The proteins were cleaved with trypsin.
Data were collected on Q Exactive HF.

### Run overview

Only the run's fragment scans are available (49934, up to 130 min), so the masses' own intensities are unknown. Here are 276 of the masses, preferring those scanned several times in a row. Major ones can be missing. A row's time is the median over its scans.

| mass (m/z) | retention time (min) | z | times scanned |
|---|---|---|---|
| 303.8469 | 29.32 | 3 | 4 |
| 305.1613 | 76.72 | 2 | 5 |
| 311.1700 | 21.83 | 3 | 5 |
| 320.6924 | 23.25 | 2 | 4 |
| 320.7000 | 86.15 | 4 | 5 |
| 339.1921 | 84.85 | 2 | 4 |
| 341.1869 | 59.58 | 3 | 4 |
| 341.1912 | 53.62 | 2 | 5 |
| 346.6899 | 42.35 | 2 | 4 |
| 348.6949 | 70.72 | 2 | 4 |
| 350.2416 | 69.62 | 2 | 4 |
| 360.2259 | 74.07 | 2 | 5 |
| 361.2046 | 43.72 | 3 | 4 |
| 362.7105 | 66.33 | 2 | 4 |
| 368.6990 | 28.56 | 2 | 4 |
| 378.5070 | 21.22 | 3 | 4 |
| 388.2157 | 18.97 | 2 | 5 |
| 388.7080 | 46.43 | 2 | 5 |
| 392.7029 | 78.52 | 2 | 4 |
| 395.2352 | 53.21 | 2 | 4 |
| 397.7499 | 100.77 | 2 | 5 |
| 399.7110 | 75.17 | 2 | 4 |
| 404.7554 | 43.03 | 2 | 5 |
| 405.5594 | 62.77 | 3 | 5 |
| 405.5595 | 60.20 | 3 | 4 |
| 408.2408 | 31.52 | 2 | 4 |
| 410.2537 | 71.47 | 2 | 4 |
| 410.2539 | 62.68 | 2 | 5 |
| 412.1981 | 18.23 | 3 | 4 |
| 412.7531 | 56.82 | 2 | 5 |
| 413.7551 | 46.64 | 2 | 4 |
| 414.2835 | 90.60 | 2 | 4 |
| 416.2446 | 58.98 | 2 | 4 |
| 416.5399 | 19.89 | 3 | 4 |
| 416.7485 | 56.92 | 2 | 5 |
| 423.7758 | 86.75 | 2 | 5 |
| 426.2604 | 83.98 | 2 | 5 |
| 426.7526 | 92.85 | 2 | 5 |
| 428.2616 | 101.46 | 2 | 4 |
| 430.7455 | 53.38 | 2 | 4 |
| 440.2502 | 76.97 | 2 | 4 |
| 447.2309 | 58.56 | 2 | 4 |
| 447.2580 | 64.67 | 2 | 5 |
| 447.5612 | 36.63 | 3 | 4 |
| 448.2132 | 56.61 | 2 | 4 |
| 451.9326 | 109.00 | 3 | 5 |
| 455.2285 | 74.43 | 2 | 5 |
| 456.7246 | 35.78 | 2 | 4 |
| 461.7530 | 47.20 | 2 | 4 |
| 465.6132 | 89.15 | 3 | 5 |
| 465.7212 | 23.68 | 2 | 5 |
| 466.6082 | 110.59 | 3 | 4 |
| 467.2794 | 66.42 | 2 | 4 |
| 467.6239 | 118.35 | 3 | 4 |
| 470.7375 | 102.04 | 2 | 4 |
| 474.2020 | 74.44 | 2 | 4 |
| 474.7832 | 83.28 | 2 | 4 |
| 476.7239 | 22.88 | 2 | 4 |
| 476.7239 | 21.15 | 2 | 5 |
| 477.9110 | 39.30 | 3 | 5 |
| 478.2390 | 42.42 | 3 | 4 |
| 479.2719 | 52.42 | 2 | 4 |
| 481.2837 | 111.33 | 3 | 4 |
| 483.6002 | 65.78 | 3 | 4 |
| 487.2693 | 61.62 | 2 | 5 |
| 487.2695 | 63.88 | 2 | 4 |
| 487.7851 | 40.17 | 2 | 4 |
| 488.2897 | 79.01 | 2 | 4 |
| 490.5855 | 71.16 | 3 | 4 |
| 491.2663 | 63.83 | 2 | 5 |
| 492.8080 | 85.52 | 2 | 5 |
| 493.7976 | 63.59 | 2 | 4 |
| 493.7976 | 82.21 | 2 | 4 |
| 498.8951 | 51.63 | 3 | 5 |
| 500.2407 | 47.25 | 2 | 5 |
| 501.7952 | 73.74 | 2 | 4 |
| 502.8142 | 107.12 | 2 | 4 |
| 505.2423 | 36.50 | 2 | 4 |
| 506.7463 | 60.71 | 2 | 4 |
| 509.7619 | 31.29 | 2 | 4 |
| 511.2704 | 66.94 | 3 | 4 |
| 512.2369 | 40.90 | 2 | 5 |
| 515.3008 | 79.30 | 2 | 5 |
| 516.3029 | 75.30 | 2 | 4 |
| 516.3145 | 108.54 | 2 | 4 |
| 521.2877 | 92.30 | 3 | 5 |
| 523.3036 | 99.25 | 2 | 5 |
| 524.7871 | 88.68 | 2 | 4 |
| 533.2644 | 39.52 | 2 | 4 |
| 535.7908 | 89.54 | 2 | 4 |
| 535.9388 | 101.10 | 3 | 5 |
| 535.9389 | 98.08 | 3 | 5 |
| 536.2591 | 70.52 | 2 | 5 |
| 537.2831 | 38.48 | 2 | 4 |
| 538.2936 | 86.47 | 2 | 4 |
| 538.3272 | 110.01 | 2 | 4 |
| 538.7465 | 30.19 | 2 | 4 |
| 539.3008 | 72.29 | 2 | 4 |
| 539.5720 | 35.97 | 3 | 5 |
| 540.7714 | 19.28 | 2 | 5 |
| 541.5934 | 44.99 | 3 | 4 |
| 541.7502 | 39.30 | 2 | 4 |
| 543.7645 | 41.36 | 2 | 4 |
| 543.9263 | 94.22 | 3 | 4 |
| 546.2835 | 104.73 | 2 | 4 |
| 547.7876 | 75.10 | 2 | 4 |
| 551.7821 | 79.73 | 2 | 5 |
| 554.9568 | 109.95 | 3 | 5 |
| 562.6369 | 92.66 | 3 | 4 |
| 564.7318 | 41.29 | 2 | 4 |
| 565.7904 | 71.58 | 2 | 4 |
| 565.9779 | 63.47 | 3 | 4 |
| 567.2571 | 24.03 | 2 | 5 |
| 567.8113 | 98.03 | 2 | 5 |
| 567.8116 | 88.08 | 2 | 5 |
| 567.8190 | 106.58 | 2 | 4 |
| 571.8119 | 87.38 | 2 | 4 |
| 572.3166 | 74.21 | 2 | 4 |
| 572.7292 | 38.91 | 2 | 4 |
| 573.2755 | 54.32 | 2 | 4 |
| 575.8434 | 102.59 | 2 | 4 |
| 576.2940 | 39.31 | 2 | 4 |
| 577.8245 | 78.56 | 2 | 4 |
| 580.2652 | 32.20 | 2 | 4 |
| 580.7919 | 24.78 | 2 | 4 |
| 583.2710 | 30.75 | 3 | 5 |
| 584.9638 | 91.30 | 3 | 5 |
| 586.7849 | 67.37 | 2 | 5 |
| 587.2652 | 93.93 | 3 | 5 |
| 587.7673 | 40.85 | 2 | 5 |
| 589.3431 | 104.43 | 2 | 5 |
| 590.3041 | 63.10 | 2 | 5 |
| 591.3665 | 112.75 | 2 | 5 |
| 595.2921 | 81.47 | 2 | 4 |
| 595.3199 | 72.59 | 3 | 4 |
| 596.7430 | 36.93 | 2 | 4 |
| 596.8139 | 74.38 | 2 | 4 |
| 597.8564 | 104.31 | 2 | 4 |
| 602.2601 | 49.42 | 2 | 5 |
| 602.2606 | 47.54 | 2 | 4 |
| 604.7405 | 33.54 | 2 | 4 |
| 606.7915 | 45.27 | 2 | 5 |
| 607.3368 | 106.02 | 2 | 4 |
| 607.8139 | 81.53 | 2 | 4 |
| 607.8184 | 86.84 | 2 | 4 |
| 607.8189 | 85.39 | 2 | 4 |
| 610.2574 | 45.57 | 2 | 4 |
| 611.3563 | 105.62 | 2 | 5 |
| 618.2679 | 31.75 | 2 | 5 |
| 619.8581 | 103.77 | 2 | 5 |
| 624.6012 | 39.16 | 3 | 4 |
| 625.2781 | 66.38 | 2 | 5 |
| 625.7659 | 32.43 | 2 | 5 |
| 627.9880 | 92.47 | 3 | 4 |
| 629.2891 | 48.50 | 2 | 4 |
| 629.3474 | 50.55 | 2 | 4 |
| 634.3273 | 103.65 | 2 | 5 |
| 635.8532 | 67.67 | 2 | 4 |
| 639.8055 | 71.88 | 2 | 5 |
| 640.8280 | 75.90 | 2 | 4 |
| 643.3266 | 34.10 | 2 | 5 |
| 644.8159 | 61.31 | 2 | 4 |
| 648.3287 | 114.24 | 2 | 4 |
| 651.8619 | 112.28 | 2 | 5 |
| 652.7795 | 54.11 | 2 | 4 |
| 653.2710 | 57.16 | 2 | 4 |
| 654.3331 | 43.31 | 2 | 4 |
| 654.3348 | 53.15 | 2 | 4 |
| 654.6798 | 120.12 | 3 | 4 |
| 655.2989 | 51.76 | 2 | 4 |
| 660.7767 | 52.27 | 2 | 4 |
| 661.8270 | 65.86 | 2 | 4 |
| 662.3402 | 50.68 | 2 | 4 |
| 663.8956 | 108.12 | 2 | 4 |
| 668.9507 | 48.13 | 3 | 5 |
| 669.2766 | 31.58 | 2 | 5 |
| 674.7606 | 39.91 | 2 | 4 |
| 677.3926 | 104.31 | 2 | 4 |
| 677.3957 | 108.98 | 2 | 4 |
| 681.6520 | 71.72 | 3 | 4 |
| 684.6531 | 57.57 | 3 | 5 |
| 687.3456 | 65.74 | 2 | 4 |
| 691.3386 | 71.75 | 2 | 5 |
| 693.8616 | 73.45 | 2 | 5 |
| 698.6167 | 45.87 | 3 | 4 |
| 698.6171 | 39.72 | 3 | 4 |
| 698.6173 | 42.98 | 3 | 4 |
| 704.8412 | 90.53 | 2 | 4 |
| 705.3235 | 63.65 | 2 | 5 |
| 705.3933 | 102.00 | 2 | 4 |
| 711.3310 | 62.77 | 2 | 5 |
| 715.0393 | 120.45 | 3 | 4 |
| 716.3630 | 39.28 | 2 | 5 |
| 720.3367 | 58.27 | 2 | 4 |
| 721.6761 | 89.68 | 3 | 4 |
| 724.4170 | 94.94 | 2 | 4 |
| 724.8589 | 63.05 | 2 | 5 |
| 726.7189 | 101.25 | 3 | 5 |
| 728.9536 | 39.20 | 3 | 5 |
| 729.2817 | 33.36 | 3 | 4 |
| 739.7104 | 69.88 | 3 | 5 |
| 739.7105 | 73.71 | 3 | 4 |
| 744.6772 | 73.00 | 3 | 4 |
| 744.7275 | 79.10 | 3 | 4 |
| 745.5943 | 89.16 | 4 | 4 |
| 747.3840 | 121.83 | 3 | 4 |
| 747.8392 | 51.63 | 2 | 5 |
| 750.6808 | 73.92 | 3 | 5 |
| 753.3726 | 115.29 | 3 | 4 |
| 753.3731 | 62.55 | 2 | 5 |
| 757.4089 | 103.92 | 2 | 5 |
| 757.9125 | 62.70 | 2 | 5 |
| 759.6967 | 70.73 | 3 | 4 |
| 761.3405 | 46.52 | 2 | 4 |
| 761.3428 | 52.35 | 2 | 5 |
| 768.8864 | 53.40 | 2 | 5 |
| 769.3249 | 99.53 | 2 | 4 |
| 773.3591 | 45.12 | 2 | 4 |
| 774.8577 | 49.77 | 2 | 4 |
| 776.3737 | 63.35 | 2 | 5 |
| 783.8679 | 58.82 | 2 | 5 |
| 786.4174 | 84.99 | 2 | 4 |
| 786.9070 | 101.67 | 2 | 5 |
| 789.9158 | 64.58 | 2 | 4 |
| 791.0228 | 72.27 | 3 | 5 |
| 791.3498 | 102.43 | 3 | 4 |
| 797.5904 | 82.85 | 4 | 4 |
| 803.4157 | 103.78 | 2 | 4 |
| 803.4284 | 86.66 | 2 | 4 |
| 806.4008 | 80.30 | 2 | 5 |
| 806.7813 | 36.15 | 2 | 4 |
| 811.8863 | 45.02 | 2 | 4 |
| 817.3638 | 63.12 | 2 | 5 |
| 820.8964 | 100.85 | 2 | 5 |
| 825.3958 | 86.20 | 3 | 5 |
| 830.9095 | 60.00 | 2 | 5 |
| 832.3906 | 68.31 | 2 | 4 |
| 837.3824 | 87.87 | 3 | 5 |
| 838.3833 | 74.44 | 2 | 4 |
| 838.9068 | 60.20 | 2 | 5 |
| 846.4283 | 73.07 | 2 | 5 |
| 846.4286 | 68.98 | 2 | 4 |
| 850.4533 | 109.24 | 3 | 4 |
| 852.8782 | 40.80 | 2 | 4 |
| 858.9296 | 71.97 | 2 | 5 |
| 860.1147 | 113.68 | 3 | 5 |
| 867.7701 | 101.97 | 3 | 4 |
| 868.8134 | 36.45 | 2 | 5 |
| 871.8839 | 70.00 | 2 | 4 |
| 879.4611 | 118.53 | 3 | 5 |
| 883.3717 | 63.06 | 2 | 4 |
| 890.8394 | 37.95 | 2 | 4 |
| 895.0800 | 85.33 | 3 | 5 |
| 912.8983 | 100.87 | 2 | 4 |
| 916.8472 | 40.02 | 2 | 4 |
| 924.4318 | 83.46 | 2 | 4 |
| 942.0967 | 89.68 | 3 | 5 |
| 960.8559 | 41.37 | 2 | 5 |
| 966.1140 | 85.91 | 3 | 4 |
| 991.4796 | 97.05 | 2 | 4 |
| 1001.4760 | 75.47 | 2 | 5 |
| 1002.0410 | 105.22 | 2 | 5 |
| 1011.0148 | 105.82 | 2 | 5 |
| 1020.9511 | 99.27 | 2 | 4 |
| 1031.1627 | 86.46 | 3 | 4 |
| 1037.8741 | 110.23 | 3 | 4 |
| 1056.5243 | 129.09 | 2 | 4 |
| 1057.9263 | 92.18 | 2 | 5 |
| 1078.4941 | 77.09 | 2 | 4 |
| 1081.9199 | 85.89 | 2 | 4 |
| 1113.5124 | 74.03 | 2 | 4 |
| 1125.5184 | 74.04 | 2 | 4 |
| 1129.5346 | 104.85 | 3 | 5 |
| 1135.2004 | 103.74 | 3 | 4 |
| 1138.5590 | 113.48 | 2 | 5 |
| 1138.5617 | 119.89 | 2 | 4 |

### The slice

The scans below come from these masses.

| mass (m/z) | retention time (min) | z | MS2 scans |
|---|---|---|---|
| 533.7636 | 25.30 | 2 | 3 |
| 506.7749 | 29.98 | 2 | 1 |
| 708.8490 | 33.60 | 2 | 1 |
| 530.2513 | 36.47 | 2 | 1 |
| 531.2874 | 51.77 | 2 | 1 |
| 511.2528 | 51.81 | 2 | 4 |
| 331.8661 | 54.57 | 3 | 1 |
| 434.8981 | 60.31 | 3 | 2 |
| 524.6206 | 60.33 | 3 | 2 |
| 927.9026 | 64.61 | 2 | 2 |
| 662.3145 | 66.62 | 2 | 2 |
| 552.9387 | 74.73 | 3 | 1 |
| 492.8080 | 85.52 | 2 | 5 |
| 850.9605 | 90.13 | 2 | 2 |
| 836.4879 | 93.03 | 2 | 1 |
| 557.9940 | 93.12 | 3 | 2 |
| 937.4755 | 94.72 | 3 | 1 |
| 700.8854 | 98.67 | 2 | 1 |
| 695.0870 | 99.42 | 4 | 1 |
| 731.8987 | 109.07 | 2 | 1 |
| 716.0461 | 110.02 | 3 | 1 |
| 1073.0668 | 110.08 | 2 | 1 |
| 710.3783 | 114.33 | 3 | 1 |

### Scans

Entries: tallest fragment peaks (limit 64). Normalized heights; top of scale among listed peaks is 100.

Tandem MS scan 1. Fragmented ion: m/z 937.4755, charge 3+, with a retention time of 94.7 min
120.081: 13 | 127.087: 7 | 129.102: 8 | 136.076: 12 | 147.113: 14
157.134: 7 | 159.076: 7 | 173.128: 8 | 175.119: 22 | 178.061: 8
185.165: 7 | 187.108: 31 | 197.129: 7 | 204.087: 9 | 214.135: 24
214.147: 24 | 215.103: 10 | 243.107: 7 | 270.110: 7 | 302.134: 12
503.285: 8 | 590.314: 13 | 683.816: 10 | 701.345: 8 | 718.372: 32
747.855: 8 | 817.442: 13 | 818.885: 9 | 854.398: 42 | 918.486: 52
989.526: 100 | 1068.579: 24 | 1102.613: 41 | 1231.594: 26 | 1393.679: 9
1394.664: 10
Likeliest peptide: VDSADTFERPIYAGNAIATVQSADAVK selected as M+1
Probability: 0.99
Runners-up: none
Fragment assignments: 120.081 F immonium | 129.102 y1-H2O | 136.076 Y immonium | 147.113 y1 | 159.076 internal SA | 187.108 a2 | 215.103 b2 | 243.107 internal AGN | 302.134 b3 | 503.285 y5 | 590.314 y6 | 701.345 y7-NH3 | 718.372 y7 | 817.442 y8 | 818.885 b15^2 | 854.398 b16^2 | 918.486 y9 | 989.526 y10 | 1102.613 y11 | 1231.594 b11 | 1394.664 b12

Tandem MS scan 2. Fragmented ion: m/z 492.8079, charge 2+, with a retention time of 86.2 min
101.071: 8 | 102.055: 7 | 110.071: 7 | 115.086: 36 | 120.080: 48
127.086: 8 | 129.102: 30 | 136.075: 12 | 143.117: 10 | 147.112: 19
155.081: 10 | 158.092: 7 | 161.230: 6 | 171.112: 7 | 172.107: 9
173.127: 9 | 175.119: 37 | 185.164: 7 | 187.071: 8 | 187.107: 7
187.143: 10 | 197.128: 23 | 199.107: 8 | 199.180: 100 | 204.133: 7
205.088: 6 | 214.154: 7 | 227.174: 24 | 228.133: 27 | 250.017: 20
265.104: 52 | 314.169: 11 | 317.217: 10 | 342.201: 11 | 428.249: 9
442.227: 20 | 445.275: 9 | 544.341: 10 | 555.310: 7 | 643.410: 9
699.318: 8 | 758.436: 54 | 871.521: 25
Likeliest peptide: LLDVVQIGK
Probability: 0.99
Runners-up: none
Fragment assignments: 101.071 Q immonium | 129.102 y1-H2O | 147.112 y1 | 187.107 y2-NH3 | 199.180 a2 | 204.133 y2 | 227.174 b2 | 314.169 internal DVV | 317.217 y3 | 342.201 b3 | 428.249 y4-NH3 | 442.227 internal DVVQ | 445.275 y4 | 544.341 y5 | 643.410 y6 | 758.436 y7 | 871.521 y8

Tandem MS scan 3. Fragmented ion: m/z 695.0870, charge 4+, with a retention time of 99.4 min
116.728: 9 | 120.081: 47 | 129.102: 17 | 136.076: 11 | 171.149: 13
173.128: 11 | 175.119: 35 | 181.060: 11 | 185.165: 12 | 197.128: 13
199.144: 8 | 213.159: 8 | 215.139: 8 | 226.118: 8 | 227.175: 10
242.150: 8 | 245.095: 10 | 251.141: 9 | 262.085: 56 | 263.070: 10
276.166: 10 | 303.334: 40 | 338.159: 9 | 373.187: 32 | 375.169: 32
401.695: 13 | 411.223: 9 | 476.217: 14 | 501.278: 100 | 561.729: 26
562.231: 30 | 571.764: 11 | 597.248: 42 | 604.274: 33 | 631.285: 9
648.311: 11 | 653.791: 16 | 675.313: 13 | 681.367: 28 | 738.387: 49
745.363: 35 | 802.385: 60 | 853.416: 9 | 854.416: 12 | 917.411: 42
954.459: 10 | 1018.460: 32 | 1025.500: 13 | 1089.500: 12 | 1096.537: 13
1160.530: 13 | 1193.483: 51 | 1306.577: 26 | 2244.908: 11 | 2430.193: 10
Likeliest peptide: NM(ox)ITGAAQMDGAILVVAATDGQ(deam)MPQTR
Probability: 0.55
Runners-up: NM(ox)ITGAAQ(deam)MDGAILVVAATDGQMPQTR (prob. 0.35)
Fragment assignments (top candidate): 175.119 y1 | 242.150 internal GAI | 251.141 y4^2 | 262.085 b2 | 276.166 y2 | 375.169 b3 | 476.217 b4 | 501.278 y4 | 604.274 b6 | 675.313 b7

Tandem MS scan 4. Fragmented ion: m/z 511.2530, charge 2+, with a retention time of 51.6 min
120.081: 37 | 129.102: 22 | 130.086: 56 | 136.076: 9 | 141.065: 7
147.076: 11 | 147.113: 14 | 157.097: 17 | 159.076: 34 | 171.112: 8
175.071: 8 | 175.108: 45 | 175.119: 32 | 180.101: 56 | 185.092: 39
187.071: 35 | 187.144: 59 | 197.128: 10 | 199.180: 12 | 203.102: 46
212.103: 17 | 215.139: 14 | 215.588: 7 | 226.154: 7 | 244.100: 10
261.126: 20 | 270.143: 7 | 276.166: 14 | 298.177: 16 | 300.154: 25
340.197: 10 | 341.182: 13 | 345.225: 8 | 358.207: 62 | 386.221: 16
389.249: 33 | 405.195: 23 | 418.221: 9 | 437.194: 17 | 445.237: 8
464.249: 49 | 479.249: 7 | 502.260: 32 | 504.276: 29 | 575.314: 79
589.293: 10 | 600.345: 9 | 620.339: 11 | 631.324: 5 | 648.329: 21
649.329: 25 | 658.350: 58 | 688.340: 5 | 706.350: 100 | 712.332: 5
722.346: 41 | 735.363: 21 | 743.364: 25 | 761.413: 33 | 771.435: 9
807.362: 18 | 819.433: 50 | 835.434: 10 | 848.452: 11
Likeliest peptide: DALM(ox)ADITR
Probability: 0.99
Runners-up: none
Fragment assignments: 159.076 a2 | 175.119 y1 | 187.071 b2 | 276.166 y2 | 300.154 b3 | 386.221 y7-CH4SO^2 | 389.249 y3 | 418.221 y7^2 | 479.249 precursor-CH4SO^2 | 504.276 y4 | 575.314 y5 | 658.350 y6-CH4SO | 722.346 y6 | 771.435 y7-CH4SO | 835.434 y7

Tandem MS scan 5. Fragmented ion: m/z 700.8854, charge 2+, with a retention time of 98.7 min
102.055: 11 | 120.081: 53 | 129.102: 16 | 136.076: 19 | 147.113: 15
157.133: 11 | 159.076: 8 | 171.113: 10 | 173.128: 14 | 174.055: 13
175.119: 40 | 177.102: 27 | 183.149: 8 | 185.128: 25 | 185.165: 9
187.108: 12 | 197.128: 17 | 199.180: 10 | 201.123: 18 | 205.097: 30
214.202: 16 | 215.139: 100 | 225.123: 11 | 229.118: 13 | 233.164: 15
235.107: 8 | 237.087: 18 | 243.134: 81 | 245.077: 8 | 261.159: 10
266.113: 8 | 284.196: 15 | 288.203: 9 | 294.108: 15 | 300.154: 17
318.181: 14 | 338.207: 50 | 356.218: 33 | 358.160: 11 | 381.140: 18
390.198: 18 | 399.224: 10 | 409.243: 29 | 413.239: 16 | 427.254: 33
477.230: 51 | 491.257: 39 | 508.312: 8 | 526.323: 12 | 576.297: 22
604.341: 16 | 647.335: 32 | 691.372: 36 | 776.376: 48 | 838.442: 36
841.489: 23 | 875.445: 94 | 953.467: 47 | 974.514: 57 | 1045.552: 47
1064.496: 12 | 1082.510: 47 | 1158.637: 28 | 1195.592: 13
Likeliest peptide: EILAVVEAVSNEK
Probability: 0.99
Runners-up: none
Fragment assignments: 102.055 a1 | 129.102 y1-H2O | 147.113 y1 | 157.133 internal LA-CO | 171.113 internal AV | 185.128 internal LA | 187.108 internal VS | 201.123 internal VE-CO | 215.139 a2 | 225.123 b2-H2O | 229.118 internal VE | 243.134 b2 | 284.196 internal LAV | 300.154 internal VEA | 338.207 b3-H2O | 356.218 b3 | 390.198 y3 | 399.224 internal AVVE | 409.243 b4-H2O | 427.254 b4 | 477.230 y4 | 508.312 b5-H2O | 526.323 b5 | 576.297 y5 | 647.335 y6 | 776.376 y7 | 875.445 y8 | 974.514 y9 | 1045.552 y10 | 1158.637 y11

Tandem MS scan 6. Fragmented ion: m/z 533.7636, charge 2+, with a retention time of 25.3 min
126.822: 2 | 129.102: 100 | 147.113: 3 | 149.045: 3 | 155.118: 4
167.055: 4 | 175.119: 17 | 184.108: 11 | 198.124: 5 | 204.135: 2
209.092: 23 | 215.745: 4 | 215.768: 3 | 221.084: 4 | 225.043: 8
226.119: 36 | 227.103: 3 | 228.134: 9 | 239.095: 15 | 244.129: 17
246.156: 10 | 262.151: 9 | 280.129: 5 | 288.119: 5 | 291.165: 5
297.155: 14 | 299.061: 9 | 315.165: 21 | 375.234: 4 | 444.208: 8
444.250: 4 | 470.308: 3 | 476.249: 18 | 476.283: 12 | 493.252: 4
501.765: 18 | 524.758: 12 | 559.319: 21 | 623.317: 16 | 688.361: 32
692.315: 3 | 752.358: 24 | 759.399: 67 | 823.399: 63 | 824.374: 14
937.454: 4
Likeliest peptide: N(deam)KAEM(ox)TLSR
Probability: 0.99
Runners-up: none
Fragment assignments: 175.119 y1 | 226.119 b2-H2O | 227.103 b2-NH3 | 244.129 b2 | 262.151 y2 | 297.155 b3-H2O | 315.165 b3 | 375.234 y3 | 444.208 b4 | 444.250 y8-CH4SO^2 | 476.249 y8^2 | 476.283 y4 | 501.765 precursor-CH4SO^2 | 524.758 precursor-H2O^2 | 559.319 y5-CH4SO | 623.317 y5 | 688.361 y6-CH4SO | 752.358 y6 | 759.399 y7-CH4SO | 823.399 y7

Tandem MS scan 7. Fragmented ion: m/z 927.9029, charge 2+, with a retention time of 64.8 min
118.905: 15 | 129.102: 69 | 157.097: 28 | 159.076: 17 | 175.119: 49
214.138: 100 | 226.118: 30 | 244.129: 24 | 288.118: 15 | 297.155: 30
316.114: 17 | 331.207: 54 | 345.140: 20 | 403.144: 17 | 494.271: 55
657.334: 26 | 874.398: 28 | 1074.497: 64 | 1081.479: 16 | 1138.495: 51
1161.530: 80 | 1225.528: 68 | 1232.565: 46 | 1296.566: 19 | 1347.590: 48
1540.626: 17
Likeliest peptide: GVSAEDASGNYM(ox)YYGVR
Probability: 0.99
Runners-up: none
Fragment assignments: 129.102 a2 | 157.097 b2 | 159.076 internal SA | 175.119 y1 | 226.118 b3-H2O | 244.129 b3 | 288.118 internal SAE | 297.155 b4-H2O | 316.114 internal AED | 331.207 y3 | 403.144 internal SAED | 494.271 y4 | 657.334 y5 | 1074.497 y9-CH4SO | 1081.479 y8 | 1138.495 y9 | 1161.530 y10-CH4SO | 1225.528 y10 | 1232.565 y11-CH4SO | 1296.566 y11 | 1347.590 y12-CH4SO | 1540.626 y13

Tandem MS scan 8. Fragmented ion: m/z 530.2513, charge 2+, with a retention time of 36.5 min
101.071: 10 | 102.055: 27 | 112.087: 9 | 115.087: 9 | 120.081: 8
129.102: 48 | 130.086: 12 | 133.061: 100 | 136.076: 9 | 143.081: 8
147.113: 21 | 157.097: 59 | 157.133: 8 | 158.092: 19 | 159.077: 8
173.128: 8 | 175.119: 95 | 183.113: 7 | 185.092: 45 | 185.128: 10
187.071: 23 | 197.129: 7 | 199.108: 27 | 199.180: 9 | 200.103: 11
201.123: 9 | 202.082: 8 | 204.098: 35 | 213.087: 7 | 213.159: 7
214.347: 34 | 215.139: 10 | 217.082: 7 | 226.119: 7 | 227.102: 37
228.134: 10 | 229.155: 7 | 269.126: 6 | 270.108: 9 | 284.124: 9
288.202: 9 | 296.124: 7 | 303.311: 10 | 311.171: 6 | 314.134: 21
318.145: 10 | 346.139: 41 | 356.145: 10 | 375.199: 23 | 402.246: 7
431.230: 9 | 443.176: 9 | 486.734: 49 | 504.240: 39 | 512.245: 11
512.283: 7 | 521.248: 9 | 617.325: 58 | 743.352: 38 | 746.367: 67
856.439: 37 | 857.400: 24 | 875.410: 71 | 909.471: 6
Likeliest peptide: SPEEIEAER
Probability: 0.99
Runners-up: none
Fragment assignments: 102.055 E immonium | 112.087 R-NH3 immonium | 157.097 a2 | 158.092 y1-NH3 | 175.119 y1 | 185.092 b2 | 199.108 internal PE-CO | 227.102 internal PE | 296.124 b3-H2O | 314.134 b3 | 356.145 internal PEE | 375.199 y3 | 443.176 b4 | 486.734 y8^2 | 504.240 y4 | 521.248 precursor-H2O^2 | 617.325 y5 | 746.367 y6 | 857.400 y7-H2O | 875.410 y7

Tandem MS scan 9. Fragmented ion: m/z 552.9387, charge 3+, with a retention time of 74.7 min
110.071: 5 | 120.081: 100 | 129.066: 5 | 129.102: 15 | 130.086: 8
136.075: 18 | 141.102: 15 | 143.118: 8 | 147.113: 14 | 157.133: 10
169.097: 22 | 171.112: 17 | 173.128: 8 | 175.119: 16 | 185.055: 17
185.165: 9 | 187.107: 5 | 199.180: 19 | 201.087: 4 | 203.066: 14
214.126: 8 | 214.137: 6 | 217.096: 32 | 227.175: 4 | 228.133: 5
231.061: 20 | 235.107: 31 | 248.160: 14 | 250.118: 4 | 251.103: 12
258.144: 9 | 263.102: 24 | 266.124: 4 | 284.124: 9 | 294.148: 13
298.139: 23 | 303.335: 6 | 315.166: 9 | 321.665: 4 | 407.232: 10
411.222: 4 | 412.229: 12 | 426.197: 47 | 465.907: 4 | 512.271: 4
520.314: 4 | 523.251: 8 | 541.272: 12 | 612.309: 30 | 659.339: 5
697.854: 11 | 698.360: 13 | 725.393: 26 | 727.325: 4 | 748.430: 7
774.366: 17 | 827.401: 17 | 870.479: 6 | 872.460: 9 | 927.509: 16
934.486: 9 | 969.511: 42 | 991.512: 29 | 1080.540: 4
Likeliest peptide: FDPAEQPFLAEHQK
Probability: 0.99
Runners-up: none
Fragment assignments: 110.071 H immonium | 120.081 F immonium | 129.102 y1-H2O | 130.086 y1-NH3 | 147.113 y1 | 235.107 a2 | 258.144 y2-NH3 | 263.102 b2 | 284.124 internal DPA | 298.139 internal PAE | 412.229 y3 | 426.197 internal PAEQ | 523.251 internal PAEQP | 541.272 y4 | 612.309 y5 | 697.854 y12^2 | 698.360 y12^2 13C | 725.393 y6 | 872.460 y7 | 969.511 y8 | 1080.540 y9-NH3

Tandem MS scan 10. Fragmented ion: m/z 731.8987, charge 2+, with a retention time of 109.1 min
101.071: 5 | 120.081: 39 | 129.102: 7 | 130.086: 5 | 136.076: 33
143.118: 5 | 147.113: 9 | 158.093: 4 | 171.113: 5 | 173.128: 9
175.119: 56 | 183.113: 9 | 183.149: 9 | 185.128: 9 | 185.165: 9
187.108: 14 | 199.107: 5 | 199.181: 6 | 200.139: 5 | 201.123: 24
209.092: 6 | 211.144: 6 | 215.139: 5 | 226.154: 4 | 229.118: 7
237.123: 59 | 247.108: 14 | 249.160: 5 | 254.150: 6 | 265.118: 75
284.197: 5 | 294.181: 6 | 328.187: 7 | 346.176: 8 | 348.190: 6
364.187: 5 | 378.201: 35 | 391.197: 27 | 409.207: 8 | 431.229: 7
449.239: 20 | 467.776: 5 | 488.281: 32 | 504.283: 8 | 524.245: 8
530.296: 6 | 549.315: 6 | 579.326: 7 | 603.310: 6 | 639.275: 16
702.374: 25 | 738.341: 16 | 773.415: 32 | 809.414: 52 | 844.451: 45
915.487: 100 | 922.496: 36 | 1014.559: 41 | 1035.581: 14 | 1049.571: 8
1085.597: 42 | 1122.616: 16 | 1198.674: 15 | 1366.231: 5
Likeliest peptide: TYLAVAAAVDALER
Probability: 0.99
Runners-up: none
Fragment assignments: 136.076 Y immonium | 143.118 internal AV-CO | 158.093 y1-NH3 | 171.113 internal AV | 175.119 y1 | 185.128 internal LA | 237.123 a2 | 247.108 b2-H2O | 265.118 b2 | 284.197 internal LAV | 348.190 internal YLA | 378.201 b3 | 431.229 b4-H2O | 449.239 b4 | 488.281 y4 | 530.296 b5-H2O | 603.310 y5 | 702.374 y6 | 773.415 y7 | 844.451 y8 | 915.487 y9 | 1014.559 y10 | 1085.597 y11 | 1198.674 y12

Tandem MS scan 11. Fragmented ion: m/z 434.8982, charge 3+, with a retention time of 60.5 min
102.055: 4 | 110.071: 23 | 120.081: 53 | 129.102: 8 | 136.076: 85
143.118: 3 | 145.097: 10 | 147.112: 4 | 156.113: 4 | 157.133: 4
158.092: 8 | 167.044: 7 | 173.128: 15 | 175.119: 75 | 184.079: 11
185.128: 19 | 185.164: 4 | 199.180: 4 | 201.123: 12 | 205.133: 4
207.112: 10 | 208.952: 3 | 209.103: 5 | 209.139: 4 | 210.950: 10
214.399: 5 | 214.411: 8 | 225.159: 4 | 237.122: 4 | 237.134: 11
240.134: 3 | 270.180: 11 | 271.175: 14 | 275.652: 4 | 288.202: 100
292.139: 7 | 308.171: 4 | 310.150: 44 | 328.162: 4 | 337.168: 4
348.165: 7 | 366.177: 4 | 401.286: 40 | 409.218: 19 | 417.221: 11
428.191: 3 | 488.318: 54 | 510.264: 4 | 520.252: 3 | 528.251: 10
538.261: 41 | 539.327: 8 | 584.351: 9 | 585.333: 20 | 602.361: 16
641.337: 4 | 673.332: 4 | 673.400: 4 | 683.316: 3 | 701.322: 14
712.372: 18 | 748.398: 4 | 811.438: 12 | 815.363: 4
Likeliest peptide: TAHVEYNSLIR
Probability: 0.99
Runners-up: none
Fragment assignments: 102.055 E immonium | 110.071 H immonium | 136.076 Y immonium | 145.097 a2 | 158.092 y1-NH3 | 173.128 internal SL-CO | 175.119 y1 | 201.123 internal SL | 209.103 internal AH | 209.139 internal HV-CO | 237.134 internal HV | 271.175 y2-NH3 | 288.202 y2 | 292.139 b3-H2O | 308.171 internal AHV | 310.150 b3 | 348.165 internal HVE-H2O | 366.177 internal HVE | 401.286 y3 | 409.218 b4 | 488.318 y4 | 510.264 a5 | 520.252 b5-H2O | 538.261 b5 | 584.351 y5-H2O | 585.333 y5-NH3 | 602.361 y5 | 673.332 a6 | 683.316 b6-H2O | 701.322 b6 | 748.398 y6-NH3 | 815.363 b7

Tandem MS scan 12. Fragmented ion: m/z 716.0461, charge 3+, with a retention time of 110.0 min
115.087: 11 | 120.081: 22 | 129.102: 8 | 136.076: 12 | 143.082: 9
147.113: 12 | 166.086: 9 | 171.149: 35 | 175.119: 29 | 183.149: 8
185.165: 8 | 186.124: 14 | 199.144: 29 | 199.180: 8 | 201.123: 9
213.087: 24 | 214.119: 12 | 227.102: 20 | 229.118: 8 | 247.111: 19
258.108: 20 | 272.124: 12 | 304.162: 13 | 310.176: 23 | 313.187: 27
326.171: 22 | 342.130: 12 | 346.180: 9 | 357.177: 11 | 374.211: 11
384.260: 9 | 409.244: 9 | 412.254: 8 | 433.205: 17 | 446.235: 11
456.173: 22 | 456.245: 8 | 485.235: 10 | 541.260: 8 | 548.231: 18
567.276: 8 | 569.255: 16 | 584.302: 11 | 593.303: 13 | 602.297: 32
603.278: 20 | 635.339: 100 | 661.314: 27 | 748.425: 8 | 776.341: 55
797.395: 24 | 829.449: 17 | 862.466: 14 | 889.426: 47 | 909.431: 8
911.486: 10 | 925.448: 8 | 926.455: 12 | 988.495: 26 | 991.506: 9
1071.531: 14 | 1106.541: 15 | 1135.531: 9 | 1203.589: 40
Likeliest peptide: AADVVM(ox)ILLPDENIPEVYK selected as M+1
Probability: 0.99
Runners-up: none
Fragment assignments: 115.087 a2 | 129.102 y1-H2O | 136.076 Y immonium | 143.082 b2 | 147.113 y1 | 258.108 b3 | 310.176 y2 | 326.171 internal LPD | 342.130 internal PDE | 346.180 internal VVM(ox) | 357.177 b4 | 374.211 internal M(ox)IL | 409.244 y3 | 456.173 internal PDEN | 456.245 b5 | 569.255 internal PDENI | 602.297 y10^2 | 603.278 b6 | 635.339 y5 | 748.425 y6 | 829.449 b8 | 862.466 y7 | 991.506 y8 | 1106.541 y9 | 1203.589 y10

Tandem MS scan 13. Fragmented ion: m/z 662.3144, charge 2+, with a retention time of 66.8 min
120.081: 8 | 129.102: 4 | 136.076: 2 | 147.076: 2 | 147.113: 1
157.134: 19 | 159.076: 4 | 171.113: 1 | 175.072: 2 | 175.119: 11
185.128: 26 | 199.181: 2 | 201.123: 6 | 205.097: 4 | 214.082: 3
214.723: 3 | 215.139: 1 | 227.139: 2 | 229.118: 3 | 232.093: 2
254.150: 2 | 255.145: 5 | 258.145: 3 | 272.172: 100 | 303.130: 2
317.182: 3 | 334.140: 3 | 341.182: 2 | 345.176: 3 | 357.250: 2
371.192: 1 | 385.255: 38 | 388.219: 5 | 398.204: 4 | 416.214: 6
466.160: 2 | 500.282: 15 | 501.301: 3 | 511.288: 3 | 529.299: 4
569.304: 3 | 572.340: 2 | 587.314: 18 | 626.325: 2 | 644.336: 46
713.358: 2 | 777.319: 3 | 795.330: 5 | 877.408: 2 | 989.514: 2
Likeliest peptide: IASSGLC(triox)GSDLPR
Probability: 0.90
Runners-up: none
Fragment assignments: 147.076 internal SS-CO | 157.134 a2 | 159.076 internal AS | 171.113 internal GL | 175.072 internal SS | 175.119 y1 | 185.128 b2 | 201.123 internal DL-CO | 214.082 internal SSG-H2O | 229.118 internal DL | 232.093 internal SSG | 254.150 b3-H2O | 255.145 y2-NH3 | 258.145 internal SGL | 272.172 y2 | 303.130 internal ASSG | 341.182 b4-H2O | 345.176 internal SSGL | 385.255 y3 | 388.219 a5 | 398.204 b5-H2O | 416.214 b5 | 500.282 y4 | 501.301 a6 | 511.288 b6-H2O | 529.299 b6 | 569.304 y5-H2O | 587.314 y5 | 626.325 y6-H2O | 644.336 y6 | 777.319 y7-H2O | 795.330 y7

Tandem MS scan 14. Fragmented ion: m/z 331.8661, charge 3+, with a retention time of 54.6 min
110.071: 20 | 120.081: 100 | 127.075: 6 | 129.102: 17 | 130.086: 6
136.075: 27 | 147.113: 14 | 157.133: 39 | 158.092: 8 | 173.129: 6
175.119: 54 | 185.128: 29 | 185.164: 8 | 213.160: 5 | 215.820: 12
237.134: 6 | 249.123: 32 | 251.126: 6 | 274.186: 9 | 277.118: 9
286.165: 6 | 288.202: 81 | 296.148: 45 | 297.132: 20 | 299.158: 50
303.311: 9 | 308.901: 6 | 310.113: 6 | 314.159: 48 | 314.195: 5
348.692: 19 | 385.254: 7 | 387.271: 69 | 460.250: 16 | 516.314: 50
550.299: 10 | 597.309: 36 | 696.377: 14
Likeliest peptide: LAIVHGDLR
Probability: 0.99
Runners-up: none
Fragment assignments: 110.071 H immonium | 157.133 a2 | 158.092 y1-NH3 | 175.119 y1 | 185.128 b2 | 185.164 internal IV-CO | 213.160 internal IV | 237.134 internal VH | 288.202 y2 | 299.158 y5^2 | 310.113 internal HGD | 348.692 y6^2 | 460.250 y4 | 597.309 y5 | 696.377 y6

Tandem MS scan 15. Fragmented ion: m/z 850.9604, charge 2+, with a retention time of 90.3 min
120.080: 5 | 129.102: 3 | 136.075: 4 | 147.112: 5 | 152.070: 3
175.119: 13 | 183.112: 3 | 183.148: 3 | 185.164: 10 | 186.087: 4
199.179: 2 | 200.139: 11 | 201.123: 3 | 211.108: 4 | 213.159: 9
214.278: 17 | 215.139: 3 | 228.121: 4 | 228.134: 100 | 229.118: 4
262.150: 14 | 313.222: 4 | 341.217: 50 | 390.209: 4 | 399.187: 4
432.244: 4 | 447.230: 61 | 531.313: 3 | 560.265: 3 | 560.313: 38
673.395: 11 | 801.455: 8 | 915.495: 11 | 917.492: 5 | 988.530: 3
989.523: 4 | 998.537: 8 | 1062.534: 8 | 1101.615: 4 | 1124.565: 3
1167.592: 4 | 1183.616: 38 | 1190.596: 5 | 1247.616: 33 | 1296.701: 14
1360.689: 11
Likeliest peptide: LNILGQM(ox)NQIIGQSR
Probability: 0.99
Runners-up: none
Fragment assignments: 175.119 y1 | 186.087 internal GQ | 200.139 a2 | 211.108 b2-NH3 | 228.134 b2 | 262.150 y2 | 313.222 a3 | 341.217 b3 | 390.209 y3 | 447.230 y4 | 560.313 y5 | 673.395 y6 | 801.455 y7 | 915.495 y8 | 998.537 y9-CH4SO | 1062.534 y9 | 1124.565 b10-NH3 | 1183.616 y11-CH4SO | 1190.596 y10 | 1247.616 y11 | 1296.701 y12-CH4SO | 1360.689 y12

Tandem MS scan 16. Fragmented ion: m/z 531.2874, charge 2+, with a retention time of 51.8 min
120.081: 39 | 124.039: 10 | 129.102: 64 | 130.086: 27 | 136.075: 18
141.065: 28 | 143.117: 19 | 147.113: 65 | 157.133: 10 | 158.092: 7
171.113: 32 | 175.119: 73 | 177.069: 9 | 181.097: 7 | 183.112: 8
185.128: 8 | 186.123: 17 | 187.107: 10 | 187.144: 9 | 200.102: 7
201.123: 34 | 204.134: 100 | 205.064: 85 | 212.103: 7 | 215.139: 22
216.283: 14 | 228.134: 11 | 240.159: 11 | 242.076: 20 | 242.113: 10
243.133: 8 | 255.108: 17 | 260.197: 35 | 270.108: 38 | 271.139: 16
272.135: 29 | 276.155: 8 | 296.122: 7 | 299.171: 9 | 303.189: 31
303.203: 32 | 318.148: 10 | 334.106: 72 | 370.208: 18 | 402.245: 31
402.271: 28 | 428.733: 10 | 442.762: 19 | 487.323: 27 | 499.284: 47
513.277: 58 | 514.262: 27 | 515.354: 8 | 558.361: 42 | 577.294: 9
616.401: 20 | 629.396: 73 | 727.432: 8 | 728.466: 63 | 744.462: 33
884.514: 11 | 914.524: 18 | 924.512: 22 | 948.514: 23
Likeliest peptide: M(ox)GEVAAGAVLK
Probability: 0.99
Runners-up: none
Fragment assignments: 129.102 y1-H2O | 130.086 y1-NH3 | 141.065 b2-CH4SO | 147.113 y1 | 177.069 a2 | 200.102 internal AAG | 205.064 b2 | 228.134 internal GAV | 260.197 y2 | 270.108 b3-CH4SO | 271.139 internal AAGA | 299.171 internal VAAG | 334.106 b3 | 487.323 y5 | 499.284 precursor-CH4SO^2 | 558.361 y6 | 629.396 y7 | 728.466 y8 | 914.524 y10

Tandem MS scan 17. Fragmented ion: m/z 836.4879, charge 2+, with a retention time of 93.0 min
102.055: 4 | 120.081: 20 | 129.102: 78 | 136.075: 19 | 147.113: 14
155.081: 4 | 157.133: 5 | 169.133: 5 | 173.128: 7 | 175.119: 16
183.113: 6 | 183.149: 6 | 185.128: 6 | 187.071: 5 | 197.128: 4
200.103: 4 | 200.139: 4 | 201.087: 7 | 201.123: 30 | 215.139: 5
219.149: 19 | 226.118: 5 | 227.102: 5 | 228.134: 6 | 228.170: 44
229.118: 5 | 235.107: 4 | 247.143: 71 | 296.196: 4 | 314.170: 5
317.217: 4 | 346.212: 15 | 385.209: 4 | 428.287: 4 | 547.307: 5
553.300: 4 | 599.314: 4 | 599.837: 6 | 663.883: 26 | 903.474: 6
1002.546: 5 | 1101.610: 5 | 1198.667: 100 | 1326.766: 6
Likeliest peptide: FVVKPVVQEVTEGIK
Probability: 0.99
Runners-up: none
Fragment assignments: 102.055 E immonium | 120.081 F immonium | 129.102 y1-H2O | 147.113 y1 | 169.133 internal PV-CO | 173.128 internal VT-CO | 183.113 internal VT-H2O | 187.071 internal EG | 197.128 internal PV | 200.139 internal VQ-CO | 201.123 internal VT | 219.149 a2 | 228.134 internal VQ | 228.170 internal VK | 229.118 internal EV | 247.143 b2 | 296.196 internal PVV | 317.217 y3 | 346.212 b3 | 547.307 y5 | 553.300 internal PVVQE | 599.837 y11^2 | 663.883 y12^2 | 903.474 y8 | 1002.546 y9 | 1101.610 y10 | 1198.667 y11 | 1326.766 y12

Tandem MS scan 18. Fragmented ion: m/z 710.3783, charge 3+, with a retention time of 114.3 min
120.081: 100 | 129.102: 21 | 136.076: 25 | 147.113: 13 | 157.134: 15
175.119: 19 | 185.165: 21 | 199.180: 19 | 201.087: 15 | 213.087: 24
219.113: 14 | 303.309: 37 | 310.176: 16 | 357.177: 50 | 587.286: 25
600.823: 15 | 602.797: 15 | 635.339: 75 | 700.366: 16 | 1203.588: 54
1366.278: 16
Likeliest peptide: AADVVMILLPDENIPEVYK
Probability: 0.90
Runners-up: none
Fragment assignments: 129.102 y1-H2O | 136.076 Y immonium | 147.113 y1 | 213.087 internal PD | 310.176 y2 | 357.177 b4 | 587.286 b6 | 635.339 y5 | 700.366 b7 | 1203.588 y10

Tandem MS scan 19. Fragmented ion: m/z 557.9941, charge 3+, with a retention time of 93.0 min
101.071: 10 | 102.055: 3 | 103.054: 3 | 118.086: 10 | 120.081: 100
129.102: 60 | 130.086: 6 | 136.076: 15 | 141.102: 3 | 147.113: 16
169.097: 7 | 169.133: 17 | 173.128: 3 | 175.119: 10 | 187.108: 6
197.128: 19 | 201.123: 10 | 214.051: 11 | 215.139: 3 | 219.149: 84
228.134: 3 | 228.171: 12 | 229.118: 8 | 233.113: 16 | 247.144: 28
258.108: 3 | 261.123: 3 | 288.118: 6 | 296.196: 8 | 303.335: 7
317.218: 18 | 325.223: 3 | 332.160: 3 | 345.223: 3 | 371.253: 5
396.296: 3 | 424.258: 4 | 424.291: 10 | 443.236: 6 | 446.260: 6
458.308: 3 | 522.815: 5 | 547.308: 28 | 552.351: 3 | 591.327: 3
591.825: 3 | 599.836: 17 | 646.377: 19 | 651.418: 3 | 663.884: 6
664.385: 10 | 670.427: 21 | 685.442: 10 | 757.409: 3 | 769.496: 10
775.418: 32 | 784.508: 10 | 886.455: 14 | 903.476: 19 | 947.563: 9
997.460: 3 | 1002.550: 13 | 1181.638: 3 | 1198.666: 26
The same neutral mass as scan 17, in a different charge state and at about the same time. The peaks in common include that scan's y1, y3, y5, y8, y9, y11, y11^2 and y12^2.
Likeliest peptide: FVVKPVVQEVTEGIK
Probability: 0.99
Runners-up: none
Fragment assignments: 101.071 Q immonium | 102.055 E immonium | 120.081 F immonium | 129.102 y1-H2O | 130.086 y1-NH3 | 147.113 y1 | 169.133 internal PV-CO | 173.128 internal VT-CO | 197.128 internal PV | 201.123 internal VT | 219.149 a2 | 228.134 internal VQ | 228.171 internal VK | 229.118 internal EV | 247.144 b2 | 258.108 internal QE | 288.118 internal TEG | 296.196 internal PVV | 317.218 y3 | 325.223 internal VKP | 424.291 internal VVKP | 443.236 y8-H2O^2 | 446.260 y4 | 547.308 y5 | 591.327 y11-NH3^2 | 591.825 y11-NH3^2 13C | 599.836 y11^2 | 646.377 y6 | 663.884 y12^2 | 670.427 b6 | 757.409 y7-H2O | 769.496 b7 | 775.418 y7 | 886.455 y8-NH3 | 903.476 y8 | 1002.550 y9 | 1181.638 y11-NH3 | 1198.666 y11

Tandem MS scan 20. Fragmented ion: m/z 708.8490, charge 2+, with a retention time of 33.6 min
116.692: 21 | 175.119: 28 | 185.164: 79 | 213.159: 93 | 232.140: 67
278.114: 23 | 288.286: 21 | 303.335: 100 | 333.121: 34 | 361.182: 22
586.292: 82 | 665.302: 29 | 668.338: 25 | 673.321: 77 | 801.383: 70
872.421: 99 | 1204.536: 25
Likeliest peptide: VLANM(ox)AQSPQEGR
Probability: 0.99
Runners-up: none
Fragment assignments: 175.119 y1 | 185.164 a2 | 213.159 b2 | 232.140 y2 | 333.121 internal ANM(ox) | 361.182 y3 | 586.292 y5 | 673.321 y6 | 801.383 y7 | 872.421 y8 | 1204.536 y11

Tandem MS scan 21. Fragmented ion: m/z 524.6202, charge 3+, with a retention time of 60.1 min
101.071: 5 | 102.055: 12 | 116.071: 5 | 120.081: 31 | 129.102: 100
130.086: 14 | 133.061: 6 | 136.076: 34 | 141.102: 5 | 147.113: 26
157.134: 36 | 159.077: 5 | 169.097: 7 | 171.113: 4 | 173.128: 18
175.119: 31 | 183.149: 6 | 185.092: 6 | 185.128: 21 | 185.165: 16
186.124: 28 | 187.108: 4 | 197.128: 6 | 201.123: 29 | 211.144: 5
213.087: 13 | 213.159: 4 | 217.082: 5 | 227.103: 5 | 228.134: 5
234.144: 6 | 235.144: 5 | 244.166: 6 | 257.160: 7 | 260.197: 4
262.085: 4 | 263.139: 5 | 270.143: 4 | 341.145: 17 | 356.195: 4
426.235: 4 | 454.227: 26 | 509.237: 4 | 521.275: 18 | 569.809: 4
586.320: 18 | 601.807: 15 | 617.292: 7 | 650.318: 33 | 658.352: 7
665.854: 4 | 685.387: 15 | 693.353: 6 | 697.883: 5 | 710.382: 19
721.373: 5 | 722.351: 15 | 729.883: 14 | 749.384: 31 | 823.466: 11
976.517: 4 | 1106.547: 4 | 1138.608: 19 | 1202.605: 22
Likeliest peptide: IAGKPENIVENM(ox)IK
Probability: 0.99
Runners-up: none
Fragment assignments: 102.055 E immonium | 129.102 y1-H2O | 130.086 y1-NH3 | 147.113 y1 | 157.134 a2 | 185.128 b2 | 257.160 internal AGK | 260.197 y2 | 341.145 internal PEN | 454.227 internal PENI | 521.275 y4 | 569.809 y10-CH4SO^2 | 586.320 y5-CH4SO | 601.807 y10^2 | 650.318 y5 | 665.854 y11^2 | 685.387 y6-CH4SO | 693.353 b7-NH3 | 697.883 y13-CH4SO^2 | 710.382 b7 | 721.373 y13-NH3^2 | 729.883 y13^2 | 749.384 y6 | 823.466 b8 | 976.517 y8 | 1138.608 y10-CH4SO | 1202.605 y10

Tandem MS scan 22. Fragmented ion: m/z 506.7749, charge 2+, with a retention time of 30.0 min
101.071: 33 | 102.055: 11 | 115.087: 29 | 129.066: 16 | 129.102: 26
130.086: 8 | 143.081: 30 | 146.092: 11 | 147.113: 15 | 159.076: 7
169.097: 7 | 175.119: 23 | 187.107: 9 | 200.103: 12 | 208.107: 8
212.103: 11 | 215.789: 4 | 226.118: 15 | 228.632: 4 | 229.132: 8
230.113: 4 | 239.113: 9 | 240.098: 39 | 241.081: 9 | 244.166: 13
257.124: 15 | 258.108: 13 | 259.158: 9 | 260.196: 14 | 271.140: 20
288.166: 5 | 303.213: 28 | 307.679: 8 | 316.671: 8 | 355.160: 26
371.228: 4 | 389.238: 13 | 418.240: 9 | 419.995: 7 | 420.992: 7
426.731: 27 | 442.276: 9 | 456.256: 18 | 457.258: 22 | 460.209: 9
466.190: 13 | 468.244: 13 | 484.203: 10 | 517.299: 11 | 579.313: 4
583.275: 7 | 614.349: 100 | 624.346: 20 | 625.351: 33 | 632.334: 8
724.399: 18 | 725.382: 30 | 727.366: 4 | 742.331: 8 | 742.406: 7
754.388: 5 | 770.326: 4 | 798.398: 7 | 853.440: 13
Likeliest peptide: AAQQPQELK
Probability: 0.99
Runners-up: none
Fragment assignments: 101.071 Q immonium | 102.055 E immonium | 115.087 a2 | 129.102 y1-H2O | 130.086 y1-NH3 | 143.081 b2 | 147.113 y1 | 260.196 y2 | 271.140 b3 | 307.679 y5^2 | 355.160 internal PQE | 371.228 y3-H2O | 389.238 y3 | 426.731 y7-H2O^2 | 468.244 internal PQEL | 517.299 y4 | 614.349 y5 | 724.399 y6-H2O | 725.382 y6-NH3 | 742.406 y6 | 853.440 y7-NH3

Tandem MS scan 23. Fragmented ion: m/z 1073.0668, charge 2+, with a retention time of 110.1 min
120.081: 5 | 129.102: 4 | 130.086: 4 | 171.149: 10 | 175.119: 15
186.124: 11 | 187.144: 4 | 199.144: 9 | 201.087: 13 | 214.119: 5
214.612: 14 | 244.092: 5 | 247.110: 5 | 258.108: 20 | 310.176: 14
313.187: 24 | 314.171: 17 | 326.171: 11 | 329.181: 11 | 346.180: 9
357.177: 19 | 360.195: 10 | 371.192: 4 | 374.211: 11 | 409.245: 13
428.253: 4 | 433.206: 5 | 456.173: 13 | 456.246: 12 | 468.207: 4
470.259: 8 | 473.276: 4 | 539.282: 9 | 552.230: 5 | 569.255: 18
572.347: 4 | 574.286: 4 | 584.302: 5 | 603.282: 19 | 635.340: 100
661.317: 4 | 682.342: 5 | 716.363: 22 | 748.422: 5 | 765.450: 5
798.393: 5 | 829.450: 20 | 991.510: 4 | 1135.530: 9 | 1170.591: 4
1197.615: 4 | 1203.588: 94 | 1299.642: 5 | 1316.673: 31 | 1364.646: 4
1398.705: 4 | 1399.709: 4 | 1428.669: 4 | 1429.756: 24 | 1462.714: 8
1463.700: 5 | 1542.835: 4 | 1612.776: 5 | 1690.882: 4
Compared with scan 18, this peptide measures about 16.01 Da heavier. The peaks in common include that scan's b4, y2, y5 and y10. Shifted by that mass: scan 18's b6 to 603.282, b7 to 716.363.
Likeliest peptide: AADVVM(ox)ILLPDENIPEVYK
Probability: 0.90
Runners-up: none
Fragment assignments: 129.102 y1-H2O | 130.086 y1-NH3 | 171.149 internal VV-CO | 199.144 internal VV | 244.092 internal EN | 247.110 internal VM(ox) | 258.108 b3 | 310.176 y2 | 314.171 internal DVV | 326.171 internal LPD | 329.181 a4 | 346.180 internal VVM(ox) | 357.177 b4 | 360.195 internal VM(ox)I | 374.211 internal M(ox)IL | 409.245 y3 | 428.253 a5 | 456.173 internal PDEN | 456.246 b5 | 473.276 internal VM(ox)IL | 539.282 b6-CH4SO | 569.255 internal PDENI | 603.282 b6 | 635.340 y5 | 716.363 b7 | 748.422 y6 | 765.450 b8-CH4SO | 829.450 b8 | 991.510 y8 | 1203.588 y10 | 1299.642 y11-NH3 | 1316.673 y11 | 1429.756 y12 | 1542.835 y13

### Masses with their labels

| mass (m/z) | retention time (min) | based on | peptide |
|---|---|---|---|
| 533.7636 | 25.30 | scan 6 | N(deam)KAEM(ox)TLSR |
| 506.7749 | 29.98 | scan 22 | AAQQPQELK |
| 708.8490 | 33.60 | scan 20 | VLANM(ox)AQSPQEGR |
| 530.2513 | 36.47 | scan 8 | SPEEIEAER |
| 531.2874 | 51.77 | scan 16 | M(ox)GEVAAGAVLK |
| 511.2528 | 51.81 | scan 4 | DALM(ox)ADITR |
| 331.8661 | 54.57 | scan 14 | LAIVHGDLR |
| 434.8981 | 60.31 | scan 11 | TAHVEYNSLIR |
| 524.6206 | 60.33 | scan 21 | IAGKPENIVENM(ox)IK |
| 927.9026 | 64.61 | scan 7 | GVSAEDASGNYM(ox)YYGVR |
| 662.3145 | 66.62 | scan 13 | IASSGLC(triox)GSDLPR |
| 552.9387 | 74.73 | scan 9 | FDPAEQPFLAEHQK |
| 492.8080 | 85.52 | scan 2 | LLDVVQIGK |
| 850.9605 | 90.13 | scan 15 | LNILGQM(ox)NQIIGQSR |
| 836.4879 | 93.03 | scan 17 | FVVKPVVQEVTEGIK |
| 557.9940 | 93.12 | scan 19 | FVVKPVVQEVTEGIK |
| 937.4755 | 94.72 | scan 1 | VDSADTFERPIYAGNAIATVQSADAVK selected as M+1 |
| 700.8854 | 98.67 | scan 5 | EILAVVEAVSNEK |
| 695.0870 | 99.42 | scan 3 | NM(ox)ITGAAQMDGAILVVAATDGQ(deam)MPQTR (uncertain) |
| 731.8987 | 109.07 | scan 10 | TYLAVAAAVDALER |
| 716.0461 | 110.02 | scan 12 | AADVVM(ox)ILLPDENIPEVYK selected as M+1 |
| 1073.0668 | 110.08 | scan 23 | AADVVM(ox)ILLPDENIPEVYK |
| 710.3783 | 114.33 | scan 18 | AADVVMILLPDENIPEVYK |